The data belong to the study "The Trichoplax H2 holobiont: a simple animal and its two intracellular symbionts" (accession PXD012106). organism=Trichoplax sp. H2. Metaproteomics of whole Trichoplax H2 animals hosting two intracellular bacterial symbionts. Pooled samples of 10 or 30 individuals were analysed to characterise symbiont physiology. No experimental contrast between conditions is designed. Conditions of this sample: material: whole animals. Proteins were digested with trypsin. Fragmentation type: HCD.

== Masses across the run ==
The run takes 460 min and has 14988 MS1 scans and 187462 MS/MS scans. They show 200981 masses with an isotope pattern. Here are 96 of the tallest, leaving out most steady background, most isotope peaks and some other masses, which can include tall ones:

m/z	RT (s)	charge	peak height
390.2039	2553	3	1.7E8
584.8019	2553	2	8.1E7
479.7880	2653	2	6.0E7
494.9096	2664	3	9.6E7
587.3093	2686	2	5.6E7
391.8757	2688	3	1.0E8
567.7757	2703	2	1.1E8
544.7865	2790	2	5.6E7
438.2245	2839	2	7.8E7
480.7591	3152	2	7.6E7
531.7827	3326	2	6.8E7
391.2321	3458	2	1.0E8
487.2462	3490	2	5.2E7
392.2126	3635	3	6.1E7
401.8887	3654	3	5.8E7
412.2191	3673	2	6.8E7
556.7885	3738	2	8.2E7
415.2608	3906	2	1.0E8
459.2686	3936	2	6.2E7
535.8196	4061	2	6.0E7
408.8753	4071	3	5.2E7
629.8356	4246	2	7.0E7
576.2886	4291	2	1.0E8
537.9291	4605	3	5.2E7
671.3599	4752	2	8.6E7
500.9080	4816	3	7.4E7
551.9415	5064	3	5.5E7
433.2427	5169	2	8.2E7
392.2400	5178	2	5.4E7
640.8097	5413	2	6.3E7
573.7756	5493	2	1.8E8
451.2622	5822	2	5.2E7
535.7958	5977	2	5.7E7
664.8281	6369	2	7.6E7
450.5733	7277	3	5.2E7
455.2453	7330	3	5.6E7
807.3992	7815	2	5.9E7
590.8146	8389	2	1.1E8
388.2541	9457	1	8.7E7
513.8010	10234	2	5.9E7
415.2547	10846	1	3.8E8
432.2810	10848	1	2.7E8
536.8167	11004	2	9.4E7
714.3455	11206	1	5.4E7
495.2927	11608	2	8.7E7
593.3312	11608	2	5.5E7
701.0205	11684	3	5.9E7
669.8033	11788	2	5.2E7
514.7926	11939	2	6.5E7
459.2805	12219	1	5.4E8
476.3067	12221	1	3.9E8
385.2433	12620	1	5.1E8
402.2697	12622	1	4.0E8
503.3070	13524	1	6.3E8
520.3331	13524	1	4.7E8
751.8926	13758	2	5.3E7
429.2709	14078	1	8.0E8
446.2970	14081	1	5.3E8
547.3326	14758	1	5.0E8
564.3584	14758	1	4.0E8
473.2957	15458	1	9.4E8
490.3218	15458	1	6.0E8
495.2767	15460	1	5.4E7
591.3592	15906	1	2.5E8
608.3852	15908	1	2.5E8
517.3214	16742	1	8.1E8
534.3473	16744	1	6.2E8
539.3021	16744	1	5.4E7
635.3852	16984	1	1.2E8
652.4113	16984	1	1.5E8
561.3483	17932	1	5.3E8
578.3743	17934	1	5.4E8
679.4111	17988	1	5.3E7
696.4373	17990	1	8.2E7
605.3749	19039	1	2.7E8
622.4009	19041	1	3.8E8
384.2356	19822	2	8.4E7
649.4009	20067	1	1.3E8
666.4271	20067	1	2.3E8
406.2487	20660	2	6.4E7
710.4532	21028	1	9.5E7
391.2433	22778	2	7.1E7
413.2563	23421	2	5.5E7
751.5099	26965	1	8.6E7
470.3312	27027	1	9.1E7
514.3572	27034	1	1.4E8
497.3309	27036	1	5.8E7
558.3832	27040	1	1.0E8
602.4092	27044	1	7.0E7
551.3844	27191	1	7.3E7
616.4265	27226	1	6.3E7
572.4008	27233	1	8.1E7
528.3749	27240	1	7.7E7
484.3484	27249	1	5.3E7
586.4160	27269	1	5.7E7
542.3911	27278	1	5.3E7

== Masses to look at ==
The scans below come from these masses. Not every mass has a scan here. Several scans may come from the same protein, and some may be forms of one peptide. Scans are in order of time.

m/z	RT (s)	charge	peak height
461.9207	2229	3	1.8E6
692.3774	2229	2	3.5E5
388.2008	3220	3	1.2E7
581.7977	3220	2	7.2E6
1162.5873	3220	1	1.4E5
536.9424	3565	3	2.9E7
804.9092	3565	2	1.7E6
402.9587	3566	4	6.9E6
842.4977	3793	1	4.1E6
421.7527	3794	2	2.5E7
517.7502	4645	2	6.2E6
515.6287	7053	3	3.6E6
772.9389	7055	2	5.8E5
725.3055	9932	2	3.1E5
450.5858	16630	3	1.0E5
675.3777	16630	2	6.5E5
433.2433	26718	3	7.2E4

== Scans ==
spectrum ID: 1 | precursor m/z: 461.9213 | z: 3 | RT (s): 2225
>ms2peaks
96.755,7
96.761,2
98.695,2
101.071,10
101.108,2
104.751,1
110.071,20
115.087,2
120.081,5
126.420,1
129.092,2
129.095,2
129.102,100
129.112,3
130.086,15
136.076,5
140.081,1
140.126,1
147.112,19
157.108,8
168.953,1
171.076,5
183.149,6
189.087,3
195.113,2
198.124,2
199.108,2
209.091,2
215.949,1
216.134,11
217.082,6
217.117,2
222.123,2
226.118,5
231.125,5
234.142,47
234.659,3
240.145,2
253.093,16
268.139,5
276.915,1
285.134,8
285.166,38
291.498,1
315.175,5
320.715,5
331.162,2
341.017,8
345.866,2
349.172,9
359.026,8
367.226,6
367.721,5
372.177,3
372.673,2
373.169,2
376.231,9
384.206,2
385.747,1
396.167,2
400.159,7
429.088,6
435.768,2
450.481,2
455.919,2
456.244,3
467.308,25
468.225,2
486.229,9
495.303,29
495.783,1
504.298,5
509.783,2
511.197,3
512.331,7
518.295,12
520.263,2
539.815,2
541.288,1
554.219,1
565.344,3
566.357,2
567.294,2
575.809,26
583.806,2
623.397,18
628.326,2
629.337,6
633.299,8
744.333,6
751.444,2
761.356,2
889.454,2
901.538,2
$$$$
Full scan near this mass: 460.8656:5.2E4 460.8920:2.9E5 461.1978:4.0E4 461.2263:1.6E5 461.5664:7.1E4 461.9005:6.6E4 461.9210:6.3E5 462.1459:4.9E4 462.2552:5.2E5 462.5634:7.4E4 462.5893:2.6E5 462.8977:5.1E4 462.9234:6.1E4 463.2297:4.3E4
Candidate: RQPIKQFHDSK
Estimated confidence: 99%
Could also be: n/a
From: 60S ribosomal protein L18a (TRIADDRAFT_63193, B3RIM5, Trichoplax adhaerens)
Ion assignments:
y1: 147.112
y2: 234.142
y3: 349.172
y4: 486.229
y5: 633.299
y6: 761.356
y7: 889.454
b2: 285.166
b4: 495.303
b5: 623.397
b6++: 376.231
b8++: 518.295
b9++: 575.809
y1-H2O: 129.102
y1-NH3: 130.086
y2-H2O: 216.134
y2-NH3: 217.117
y3-H2O: 331.162
y6-NH3: 744.333
y6-H2O++: 372.177
y9-H2O++: 541.288
b2-NH3: 268.139
b6-H2O++: 367.226
b6-NH3++: 367.721
b8-NH3++: 509.783
b9-NH3++: 567.294
a1: 129.112
a4: 467.308
precursor-H2O+++: 455.919
precursor-NH3+++: 456.244
internal QP-CO: 198.124
internal QP: 226.118
internal HD: 253.093
internal FH: 285.134
internal FHD: 400.159
imm. Q: 101.071
imm. K: 101.108
imm. H: 110.071
imm. F: 120.081

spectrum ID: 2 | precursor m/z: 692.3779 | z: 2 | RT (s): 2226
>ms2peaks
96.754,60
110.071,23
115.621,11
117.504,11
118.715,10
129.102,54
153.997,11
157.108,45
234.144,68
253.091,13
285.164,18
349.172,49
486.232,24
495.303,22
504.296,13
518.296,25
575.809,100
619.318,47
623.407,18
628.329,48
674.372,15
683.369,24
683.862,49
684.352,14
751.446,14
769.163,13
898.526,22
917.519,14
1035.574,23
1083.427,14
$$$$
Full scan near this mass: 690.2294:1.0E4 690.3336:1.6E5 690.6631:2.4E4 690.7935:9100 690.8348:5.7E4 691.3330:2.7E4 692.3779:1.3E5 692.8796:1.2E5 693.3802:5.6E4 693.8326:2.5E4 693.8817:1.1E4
The same neutral mass as scan 1, in a different charge state and at about the same time. The peaks in common include scan 1's b2, b4, b5, b8++, b9++, y2, y3 and y4.
Candidate: RQPIKQFHDSK
Estimated confidence: 99%
Could also be: n/a
From: 60S ribosomal protein L18a (TRIADDRAFT_63193, B3RIM5, Trichoplax adhaerens)
Ion assignments:
y2: 234.144
y3: 349.172
y4: 486.232
b2: 285.164
b4: 495.303
b5: 623.407
b6: 751.446
b7: 898.526
b8: 1035.574
b8++: 518.296
b9++: 575.809
b10++: 619.318
y1-H2O: 129.102
precursor-H2O++: 683.369
precursor-NH3++: 683.862
internal HD: 253.091
imm. H: 110.071

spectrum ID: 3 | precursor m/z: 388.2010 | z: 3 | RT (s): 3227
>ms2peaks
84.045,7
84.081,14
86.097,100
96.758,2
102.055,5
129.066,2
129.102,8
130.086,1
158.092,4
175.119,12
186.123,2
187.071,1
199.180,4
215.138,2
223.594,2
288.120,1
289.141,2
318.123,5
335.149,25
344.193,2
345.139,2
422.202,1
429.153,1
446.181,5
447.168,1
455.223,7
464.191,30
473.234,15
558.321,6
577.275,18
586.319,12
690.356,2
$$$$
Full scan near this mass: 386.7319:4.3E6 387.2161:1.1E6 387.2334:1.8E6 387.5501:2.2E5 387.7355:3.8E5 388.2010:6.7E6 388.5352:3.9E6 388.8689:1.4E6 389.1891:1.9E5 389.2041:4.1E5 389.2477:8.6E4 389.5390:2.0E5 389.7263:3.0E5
Candidate: KGTGEILEC[Carbamidomethyl]R
Estimated confidence: 99%
Could also be: n/a
From: 60S ribosomal protein L18a (TRIADDRAFT_63193, B3RIM5, Trichoplax adhaerens)
Ion assignments:
y1: 175.119
y2: 335.149
y3: 464.191
y4: 577.275
y4++: 289.141
y5: 690.356
b2: 186.123
b4: 344.193
b5: 473.234
b6: 586.319
y1-NH3: 158.092
y2-NH3: 318.123
y3-H2O: 446.181
y3-NH3: 447.168
y3-H2O++: 223.594
b5-H2O: 455.223
a6: 558.321
internal GE: 187.071
internal TGE: 288.120
internal GTGE: 345.139
imm. E-H2O: 84.045
imm. K-NH3: 84.081
imm. L/I: 86.097
imm. E: 102.055

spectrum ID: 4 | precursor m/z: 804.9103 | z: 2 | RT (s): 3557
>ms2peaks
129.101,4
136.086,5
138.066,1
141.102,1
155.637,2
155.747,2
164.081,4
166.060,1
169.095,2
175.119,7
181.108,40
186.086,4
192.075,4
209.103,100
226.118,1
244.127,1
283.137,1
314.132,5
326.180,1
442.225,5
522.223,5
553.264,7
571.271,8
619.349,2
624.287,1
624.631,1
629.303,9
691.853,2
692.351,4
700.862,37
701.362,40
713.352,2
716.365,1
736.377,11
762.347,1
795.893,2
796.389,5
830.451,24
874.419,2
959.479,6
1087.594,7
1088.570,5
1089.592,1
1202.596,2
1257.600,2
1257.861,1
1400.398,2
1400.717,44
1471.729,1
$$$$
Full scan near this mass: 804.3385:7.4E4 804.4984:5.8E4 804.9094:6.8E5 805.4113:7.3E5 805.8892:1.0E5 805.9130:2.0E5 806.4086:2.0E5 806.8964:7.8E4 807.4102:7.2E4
Candidate: HAPTDKEPNPALYR
Estimated confidence: 99%
Could also be: n/a
From: 60S ribosomal protein L18a (TRIADDRAFT_63193, B3RIM5, Trichoplax adhaerens)
Ion assignments:
y1: 175.119
y5: 619.349
y7: 830.451
y8: 959.479
y9: 1087.594
y10: 1202.596
y12: 1400.717
y12++: 700.862
y13: 1471.729
y13++: 736.377
b2: 209.103
b5: 522.223
y6-NH3: 716.365
y12-H2O++: 691.853
y12-NH3++: 692.351
b7-NH3: 762.347
b11-NH3++: 571.271
a2: 181.108
precursor-H2O++: 795.893
precursor-NH3++: 796.389
internal AP-CO: 141.102
internal AP: 169.095
internal DK: 244.127
internal NPA: 283.137
internal PTD: 314.132
internal PTDK: 442.225
y12++ isotope: 701.362

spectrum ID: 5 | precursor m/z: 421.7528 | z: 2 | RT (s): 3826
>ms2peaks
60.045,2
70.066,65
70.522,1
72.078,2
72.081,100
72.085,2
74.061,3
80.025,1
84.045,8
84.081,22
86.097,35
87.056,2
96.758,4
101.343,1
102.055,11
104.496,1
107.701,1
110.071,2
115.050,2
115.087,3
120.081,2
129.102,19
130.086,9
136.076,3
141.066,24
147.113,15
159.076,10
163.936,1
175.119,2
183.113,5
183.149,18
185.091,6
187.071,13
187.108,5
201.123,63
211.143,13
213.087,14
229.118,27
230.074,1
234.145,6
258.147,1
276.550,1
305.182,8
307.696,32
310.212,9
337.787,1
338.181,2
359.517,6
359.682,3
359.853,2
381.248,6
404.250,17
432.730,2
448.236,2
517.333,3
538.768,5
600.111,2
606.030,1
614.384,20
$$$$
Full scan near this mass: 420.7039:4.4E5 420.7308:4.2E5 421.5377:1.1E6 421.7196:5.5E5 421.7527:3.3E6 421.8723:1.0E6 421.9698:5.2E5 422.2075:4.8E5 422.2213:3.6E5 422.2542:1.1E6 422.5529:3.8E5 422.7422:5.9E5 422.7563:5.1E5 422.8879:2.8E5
Candidate: VEPIVASK
Estimated confidence: 99%
Could also be: n/a
From: 60S ribosomal protein L18a (TRIADDRAFT_63193, B3RIM5, Trichoplax adhaerens)
Ion assignments:
y1: 147.113
y2: 234.145
y3: 305.182
y4: 404.250
y5: 517.333
y6: 614.384
y6++: 307.696
b2: 229.118
y1-H2O: 129.102
y1-NH3: 130.086
a2: 201.123
internal AS-H2O: 141.066
internal AS: 159.076
internal PI-CO: 183.149
internal PI: 211.143
internal VAS: 258.147
internal PIV: 310.212
internal PIVA: 381.248
imm. S: 60.045
imm. P: 70.066
imm. V: 72.081
imm. E-H2O: 84.045
imm. K-NH3: 84.081
imm. L/I: 86.097
imm. E: 102.055

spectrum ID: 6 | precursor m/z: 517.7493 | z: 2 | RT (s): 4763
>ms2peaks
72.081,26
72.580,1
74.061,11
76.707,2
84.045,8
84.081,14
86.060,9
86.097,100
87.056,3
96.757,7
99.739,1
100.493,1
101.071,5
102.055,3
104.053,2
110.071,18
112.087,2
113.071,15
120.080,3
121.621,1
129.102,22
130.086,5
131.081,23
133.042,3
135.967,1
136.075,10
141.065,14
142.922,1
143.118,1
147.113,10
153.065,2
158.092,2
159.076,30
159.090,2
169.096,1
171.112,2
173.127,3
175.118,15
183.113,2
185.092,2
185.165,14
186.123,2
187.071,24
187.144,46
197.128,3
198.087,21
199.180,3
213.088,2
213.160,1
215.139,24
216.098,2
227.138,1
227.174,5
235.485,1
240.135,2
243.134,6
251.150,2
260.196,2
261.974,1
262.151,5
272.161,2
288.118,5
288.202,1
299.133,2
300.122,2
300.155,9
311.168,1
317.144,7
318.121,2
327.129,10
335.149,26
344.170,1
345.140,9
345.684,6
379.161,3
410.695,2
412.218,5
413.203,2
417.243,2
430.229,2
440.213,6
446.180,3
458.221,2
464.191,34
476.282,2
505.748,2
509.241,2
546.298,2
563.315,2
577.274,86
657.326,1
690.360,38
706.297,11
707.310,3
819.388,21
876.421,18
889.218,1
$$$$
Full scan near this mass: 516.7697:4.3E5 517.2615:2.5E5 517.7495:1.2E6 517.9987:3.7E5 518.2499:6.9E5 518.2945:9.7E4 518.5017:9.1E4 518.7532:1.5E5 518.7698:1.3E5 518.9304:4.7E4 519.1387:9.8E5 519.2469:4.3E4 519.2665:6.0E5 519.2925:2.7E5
Against scan 3, the neutral mass is about 128.10 Da lighter. The peaks in common include that scan's y1, y2, y3, y4 and y5. Shifted by that mass: scan 3's b4 to 216.098 (b3 here), b5 to 345.140 (b4 here), b6 to 458.221 (b5 here).
Candidate: GTGEILEC[Carbamidomethyl]R
Estimated confidence: 99%
Could also be: n/a
From: 60S ribosomal protein L18a (TRIADDRAFT_63193, B3RIM5, Trichoplax adhaerens)
Ion assignments:
y1: 175.118
y2: 335.149
y3: 464.191
y4: 577.274
y5: 690.360
y5++: 345.684
y7: 876.421
b2: 159.076
b3: 216.098
b4: 345.140
b5: 458.221
y1-NH3: 158.092
y2-NH3: 318.121
y3-H2O: 446.180
b2-H2O: 141.065
b3-H2O: 198.087
b4-H2O: 327.129
b5-H2O: 440.213
a2: 131.081
a4: 317.144
a5: 430.229
precursor-NH3++: 509.241
internal GE: 187.071
internal IL-CO: 199.180
internal EI-CO: 215.139
internal IL: 227.174
internal EI: 243.134
internal TGE: 288.118
internal GEI: 300.155
imm. T: 74.061
imm. E-H2O: 84.045
imm. L/I: 86.097
imm. E: 102.055
imm. R-NH3: 112.087
imm. C(cam): 133.042

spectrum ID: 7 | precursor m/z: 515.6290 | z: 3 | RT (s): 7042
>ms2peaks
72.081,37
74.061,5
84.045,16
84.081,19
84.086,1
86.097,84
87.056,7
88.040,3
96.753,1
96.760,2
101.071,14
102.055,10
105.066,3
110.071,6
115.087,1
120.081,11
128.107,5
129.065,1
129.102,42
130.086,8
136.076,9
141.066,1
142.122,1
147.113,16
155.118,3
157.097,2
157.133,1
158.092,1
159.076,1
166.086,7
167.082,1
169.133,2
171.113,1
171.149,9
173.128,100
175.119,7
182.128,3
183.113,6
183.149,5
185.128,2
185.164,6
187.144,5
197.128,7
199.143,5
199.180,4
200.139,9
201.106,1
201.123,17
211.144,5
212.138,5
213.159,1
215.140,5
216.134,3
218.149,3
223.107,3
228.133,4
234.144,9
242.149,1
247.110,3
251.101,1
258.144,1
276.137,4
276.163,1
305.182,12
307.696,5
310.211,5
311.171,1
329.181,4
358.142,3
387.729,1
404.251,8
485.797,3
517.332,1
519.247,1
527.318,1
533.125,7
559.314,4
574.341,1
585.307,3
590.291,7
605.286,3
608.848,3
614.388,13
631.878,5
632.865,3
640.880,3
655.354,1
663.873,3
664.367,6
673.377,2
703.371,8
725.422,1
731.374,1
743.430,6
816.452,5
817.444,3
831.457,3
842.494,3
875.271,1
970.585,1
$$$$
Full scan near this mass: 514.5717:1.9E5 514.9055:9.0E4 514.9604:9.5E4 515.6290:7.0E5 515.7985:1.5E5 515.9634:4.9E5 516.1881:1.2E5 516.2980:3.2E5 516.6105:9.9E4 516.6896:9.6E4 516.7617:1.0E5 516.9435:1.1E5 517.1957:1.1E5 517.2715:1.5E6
Against scan 5, this peptide measures about 702.37 Da heavier. Shared peaks include scan 5's y1, y2, y3, y4, y5, y6 and y6++.
Candidate: SIQVM[Oxidation]KVEPIVASK
Estimated confidence: 99%
Could also be: n/a
From: 60S ribosomal protein L18a (TRIADDRAFT_63193, B3RIM5, Trichoplax adhaerens)
Ion assignments:
y1: 147.113
y1++: 74.061
y2: 234.144
y3: 305.182
y4: 404.251
y5: 517.332
y6: 614.388
y6++: 307.696
y7: 743.430
y8: 842.494
y9: 970.585
y9++: 485.797
y10++: 559.314
y11++: 608.848
b2: 201.123
b3: 329.181
b6: 703.371
y1-H2O: 129.102
y1-NH3: 130.086
y2-H2O: 216.134
y7-H2O: 725.422
y10-CH4SO++: 527.318
y12-H2O++: 663.873
y12-NH3++: 664.367
b2-H2O: 183.113
b3-H2O: 311.171
a2: 173.128
internal AS-H2O: 141.066
internal AS: 159.076
internal VA: 171.113
internal PI-CO: 183.149
internal IV-CO: 185.164
internal QV-CO: 200.139
internal PI: 211.144
internal IV: 213.159
internal QV: 228.133
internal IQ: 242.149
internal VM[Oxidation]: 247.110
internal VAS: 258.144
internal M[Oxidation]K: 276.137
internal PIV: 310.211
imm. V: 72.081
imm. E-H2O: 84.045
imm. K-NH3: 84.081
imm. L/I: 86.097
imm. Q: 101.071
imm. E: 102.055

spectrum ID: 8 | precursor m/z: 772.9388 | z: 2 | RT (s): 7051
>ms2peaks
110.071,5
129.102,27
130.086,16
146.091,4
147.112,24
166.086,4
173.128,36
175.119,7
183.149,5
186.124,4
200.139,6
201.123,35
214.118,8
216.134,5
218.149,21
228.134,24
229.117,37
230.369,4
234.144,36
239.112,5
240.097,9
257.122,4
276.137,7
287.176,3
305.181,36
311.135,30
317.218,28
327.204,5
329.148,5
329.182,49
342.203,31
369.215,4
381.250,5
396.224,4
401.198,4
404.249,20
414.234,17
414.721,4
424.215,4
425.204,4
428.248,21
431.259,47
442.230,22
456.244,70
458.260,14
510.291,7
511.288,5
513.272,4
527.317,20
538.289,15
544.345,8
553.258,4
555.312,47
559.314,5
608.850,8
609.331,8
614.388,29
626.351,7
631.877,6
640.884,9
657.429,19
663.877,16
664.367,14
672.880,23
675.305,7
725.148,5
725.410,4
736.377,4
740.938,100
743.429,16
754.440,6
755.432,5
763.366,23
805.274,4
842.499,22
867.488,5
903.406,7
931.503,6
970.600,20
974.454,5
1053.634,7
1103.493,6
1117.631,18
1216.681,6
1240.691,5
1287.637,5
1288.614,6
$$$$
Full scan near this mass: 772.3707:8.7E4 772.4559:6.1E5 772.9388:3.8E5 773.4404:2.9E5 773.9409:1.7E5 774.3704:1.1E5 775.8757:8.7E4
The same neutral mass as scan 7, at another charge and at about the same time. Recurring here: that scan's y3, y4, y6, y7, y8, y9, y10++ and y11++.
Candidate: SIQVM[Oxidation]KVEPIVASK
Estimated confidence: 99%
Could also be: n/a
From: 60S ribosomal protein L18a (TRIADDRAFT_63193, B3RIM5, Trichoplax adhaerens)
Ion assignments:
y1: 147.112
y2: 234.144
y3: 305.181
y4: 404.249
y6: 614.388
y7: 743.429
y8: 842.499
y9: 970.600
y10: 1117.631
y10++: 559.314
y11: 1216.681
y11++: 608.850
y12++: 672.880
b2: 201.123
b3: 329.182
b4: 428.248
b11: 1240.691
y1-H2O: 129.102
y1-NH3: 130.086
y2-H2O: 216.134
y3-H2O: 287.176
y7-H2O: 725.410
y10-CH4SO: 1053.634
y10-CH4SO++: 527.317
y12-CH4SO++: 640.884
y12-H2O++: 663.877
y12-NH3++: 664.367
b5-CH4SO: 511.288
b8-CH4SO: 867.488
a2: 173.128
precursor-CH4SO++: 740.938
internal PIVA: 381.250

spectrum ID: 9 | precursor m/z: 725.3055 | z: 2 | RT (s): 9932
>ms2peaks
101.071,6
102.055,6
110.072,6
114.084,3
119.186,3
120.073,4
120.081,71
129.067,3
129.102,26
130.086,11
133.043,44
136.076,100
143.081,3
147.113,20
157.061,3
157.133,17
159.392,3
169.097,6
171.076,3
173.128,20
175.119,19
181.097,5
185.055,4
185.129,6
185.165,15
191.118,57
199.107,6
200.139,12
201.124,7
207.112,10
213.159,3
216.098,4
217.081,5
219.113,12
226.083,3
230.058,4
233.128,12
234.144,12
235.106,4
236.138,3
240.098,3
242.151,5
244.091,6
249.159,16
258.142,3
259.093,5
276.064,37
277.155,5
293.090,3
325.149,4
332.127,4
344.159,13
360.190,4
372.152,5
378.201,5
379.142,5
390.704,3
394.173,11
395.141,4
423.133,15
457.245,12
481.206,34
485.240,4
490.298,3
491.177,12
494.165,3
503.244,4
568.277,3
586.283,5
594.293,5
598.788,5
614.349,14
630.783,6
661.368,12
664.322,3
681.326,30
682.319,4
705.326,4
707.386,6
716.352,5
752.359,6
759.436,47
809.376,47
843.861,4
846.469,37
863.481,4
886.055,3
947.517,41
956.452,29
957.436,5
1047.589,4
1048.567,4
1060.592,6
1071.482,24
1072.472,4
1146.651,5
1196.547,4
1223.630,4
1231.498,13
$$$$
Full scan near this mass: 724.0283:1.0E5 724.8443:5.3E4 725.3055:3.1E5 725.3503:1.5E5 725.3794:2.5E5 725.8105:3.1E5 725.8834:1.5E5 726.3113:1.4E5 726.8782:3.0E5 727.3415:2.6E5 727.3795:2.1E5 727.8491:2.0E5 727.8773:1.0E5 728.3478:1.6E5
Candidate: AFC[Carbamidomethyl]DFGASISC[Carbamidomethyl]SK
Estimated confidence: 90%
Could also be: n/a
From: vitamin-K-epoxide reductase (warfarin-sensitive) (TRIADDRAFT_6927, B3RK09, Trichoplax adhaerens)
Ion assignments:
y1: 147.113
y2: 234.144
y3: 394.173
y4: 481.206
y5: 594.293
y6: 681.326
y7: 752.359
y8: 809.376
y9: 956.452
y10: 1071.482
y11: 1231.498
b2: 219.113
b3: 379.142
b4: 494.165
y1-H2O: 129.102
y1-NH3: 130.086
a2: 191.118
internal GAS: 216.098
internal FC[Carbamidomethyl]D: 423.133
imm. F: 120.081
imm. C(cam): 133.043
Likely also present: EPYLTSPTATITR (2+), giving y1 175.119, y4 490.298, y7 759.436, y8 846.469, y9 947.517, y10 1060.592

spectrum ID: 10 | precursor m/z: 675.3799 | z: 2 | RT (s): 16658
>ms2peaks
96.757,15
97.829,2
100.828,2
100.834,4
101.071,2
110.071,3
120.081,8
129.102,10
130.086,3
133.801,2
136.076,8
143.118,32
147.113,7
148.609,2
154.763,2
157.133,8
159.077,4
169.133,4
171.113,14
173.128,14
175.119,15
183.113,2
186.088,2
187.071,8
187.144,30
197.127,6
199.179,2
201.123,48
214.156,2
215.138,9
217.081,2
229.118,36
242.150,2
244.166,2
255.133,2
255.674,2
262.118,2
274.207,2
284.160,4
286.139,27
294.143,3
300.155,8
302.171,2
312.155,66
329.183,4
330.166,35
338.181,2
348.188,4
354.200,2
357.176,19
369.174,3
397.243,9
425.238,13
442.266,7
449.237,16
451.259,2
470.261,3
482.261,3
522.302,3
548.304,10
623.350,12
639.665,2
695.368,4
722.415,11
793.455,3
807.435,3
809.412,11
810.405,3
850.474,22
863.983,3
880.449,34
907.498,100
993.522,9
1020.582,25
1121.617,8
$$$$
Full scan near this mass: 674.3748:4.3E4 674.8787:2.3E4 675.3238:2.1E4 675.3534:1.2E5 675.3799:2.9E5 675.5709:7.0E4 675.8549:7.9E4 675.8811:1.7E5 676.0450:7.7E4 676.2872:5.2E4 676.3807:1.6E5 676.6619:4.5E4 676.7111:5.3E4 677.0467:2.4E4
Candidate: DLTIGGAVTALYR
Estimated confidence: 90%
Could also be: n/a
From: 60S ribosomal protein L18a (TRIADDRAFT_63193, B3RIM5, Trichoplax adhaerens)
Ion assignments:
y1: 175.119
y2: 338.181
y4: 522.302
y5: 623.350
y6: 722.415
y7: 793.455
y8: 850.474
y9: 907.498
y10: 1020.582
b2: 229.118
b3: 330.166
b3-H2O: 312.155
b4-H2O: 425.238
b5-H2O: 482.261
a2: 201.123
a3: 302.171
internal GGA: 186.088
internal LT-CO: 187.144
internal LT-H2O: 197.127
internal LT: 215.138
internal TIGG: 329.183
imm. Y: 136.076
Likely also present: GLDALANFVTSGGK (2+), giving y1 147.113, b2 171.113, b3 286.139, y4 348.188, b4 357.176, y5 449.237, b5 470.261, y6 548.304, y7 695.368, y8 809.412, y9 880.449

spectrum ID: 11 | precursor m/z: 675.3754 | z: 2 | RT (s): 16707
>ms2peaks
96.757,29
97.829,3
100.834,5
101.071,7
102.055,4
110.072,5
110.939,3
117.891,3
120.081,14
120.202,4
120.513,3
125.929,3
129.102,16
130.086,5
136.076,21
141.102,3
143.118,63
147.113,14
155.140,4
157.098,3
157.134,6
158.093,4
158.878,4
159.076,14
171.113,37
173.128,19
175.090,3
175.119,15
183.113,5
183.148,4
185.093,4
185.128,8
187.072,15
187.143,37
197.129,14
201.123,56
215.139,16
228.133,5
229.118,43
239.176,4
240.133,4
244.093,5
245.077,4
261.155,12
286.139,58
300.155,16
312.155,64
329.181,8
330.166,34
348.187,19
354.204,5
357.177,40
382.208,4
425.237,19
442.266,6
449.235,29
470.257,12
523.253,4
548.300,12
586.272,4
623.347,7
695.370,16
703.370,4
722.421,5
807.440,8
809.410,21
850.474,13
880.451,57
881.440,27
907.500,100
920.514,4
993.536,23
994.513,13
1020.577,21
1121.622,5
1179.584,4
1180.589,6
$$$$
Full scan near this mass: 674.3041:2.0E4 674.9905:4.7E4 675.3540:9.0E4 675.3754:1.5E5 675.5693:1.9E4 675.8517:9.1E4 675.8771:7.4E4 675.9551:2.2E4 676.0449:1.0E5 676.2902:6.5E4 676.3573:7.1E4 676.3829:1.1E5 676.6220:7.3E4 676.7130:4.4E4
The same precursor as scan 10. Shared peaks include that scan's b2, b3, y1, y5, y6, y8, y9 and y10.
Candidate: DLTIGGAVTALYR
Estimated confidence: 99%
Could also be: n/a
From: 60S ribosomal protein L18a (TRIADDRAFT_63193, B3RIM5, Trichoplax adhaerens)
Ion assignments:
y1: 175.119
y5: 623.347
y6: 722.421
y8: 850.474
y9: 907.500
y10: 1020.577
y11: 1121.622
b2: 229.118
b3: 330.166
y1-NH3: 158.093
b3-H2O: 312.155
b4-H2O: 425.237
a2: 201.123
internal IGG: 228.133
internal TIGG: 329.181
imm. Y: 136.076
Likely also present: GLDALANFVTSGGK (2+), giving y1 147.113, b2 171.113, y3 261.155, b3 286.139, y4 348.187, b4 357.177, y5 449.235, b5 470.257, y6 548.300, y7 695.370, y8 809.410, y9 880.451, y10 993.536

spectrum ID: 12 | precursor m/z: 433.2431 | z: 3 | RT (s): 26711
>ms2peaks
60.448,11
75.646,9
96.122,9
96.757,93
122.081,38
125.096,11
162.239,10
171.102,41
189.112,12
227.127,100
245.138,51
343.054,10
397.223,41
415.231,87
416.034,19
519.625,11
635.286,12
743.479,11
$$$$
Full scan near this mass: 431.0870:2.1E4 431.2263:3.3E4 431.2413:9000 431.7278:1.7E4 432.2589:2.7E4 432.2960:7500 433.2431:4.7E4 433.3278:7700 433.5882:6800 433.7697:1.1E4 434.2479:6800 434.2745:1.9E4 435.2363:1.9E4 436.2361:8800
Candidate: GKDRKPFQHGK
Estimated confidence: 60%
Could also be: n/a
From: Lipoxygenase homology domain-containing protein 1 (TRIADDRAFT_57956, B3S278, Trichoplax adhaerens), if the peptide is right
Ion assignments:
y3++: 171.102
b7++: 415.231

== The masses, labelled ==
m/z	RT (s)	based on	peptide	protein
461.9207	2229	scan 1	RQPIKQFHDSK	60S ribosomal protein L18a (B3RIM5)
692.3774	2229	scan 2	RQPIKQFHDSK	60S ribosomal protein L18a (B3RIM5)
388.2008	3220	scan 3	KGTGEILEC[Carbamidomethyl]R	60S ribosomal protein L18a (B3RIM5)
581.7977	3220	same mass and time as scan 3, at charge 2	KGTGEILEC[Carbamidomethyl]R	60S ribosomal protein L18a (B3RIM5)
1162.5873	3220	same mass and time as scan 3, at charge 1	KGTGEILEC[Carbamidomethyl]R	60S ribosomal protein L18a (B3RIM5)
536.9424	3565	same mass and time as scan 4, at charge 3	HAPTDKEPNPALYR	60S ribosomal protein L18a (B3RIM5)
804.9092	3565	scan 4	HAPTDKEPNPALYR	60S ribosomal protein L18a (B3RIM5)
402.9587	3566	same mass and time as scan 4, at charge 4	HAPTDKEPNPALYR	60S ribosomal protein L18a (B3RIM5)
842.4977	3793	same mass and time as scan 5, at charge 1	VEPIVASK	60S ribosomal protein L18a (B3RIM5)
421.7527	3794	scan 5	VEPIVASK	60S ribosomal protein L18a (B3RIM5)
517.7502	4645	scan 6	GTGEILEC[Carbamidomethyl]R	60S ribosomal protein L18a (B3RIM5)
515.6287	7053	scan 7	SIQVM[Oxidation]KVEPIVASK	60S ribosomal protein L18a (B3RIM5)
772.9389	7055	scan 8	SIQVM[Oxidation]KVEPIVASK	60S ribosomal protein L18a (B3RIM5)
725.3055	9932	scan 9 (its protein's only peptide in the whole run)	AFC[Carbamidomethyl]DFGASISC[Carbamidomethyl]SK	vitamin-K-epoxide reductase (warfarin-sensitive) (B3RK09) (rests on one peptide)
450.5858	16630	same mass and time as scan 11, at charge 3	DLTIGGAVTALYR	60S ribosomal protein L18a (B3RIM5)
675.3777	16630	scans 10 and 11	DLTIGGAVTALYR	60S ribosomal protein L18a (B3RIM5)
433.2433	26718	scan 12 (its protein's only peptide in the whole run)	GKDRKPFQHGK (uncertain)	Lipoxygenase homology domain-containing protein 1 (B3S278), if the peptide is right (rests on one peptide)

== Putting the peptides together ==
- Scans 1, 2, 3, 4, 5, 6, 7, 8, 10 and 11: 7 peptides of 60S ribosomal protein L18a (TRIADDRAFT_63193, B3RIM5, Trichoplax adhaerens). These scans cover residues 15-28, 55-64, 98-110, 122-135 and 138-148 of its 175 residues.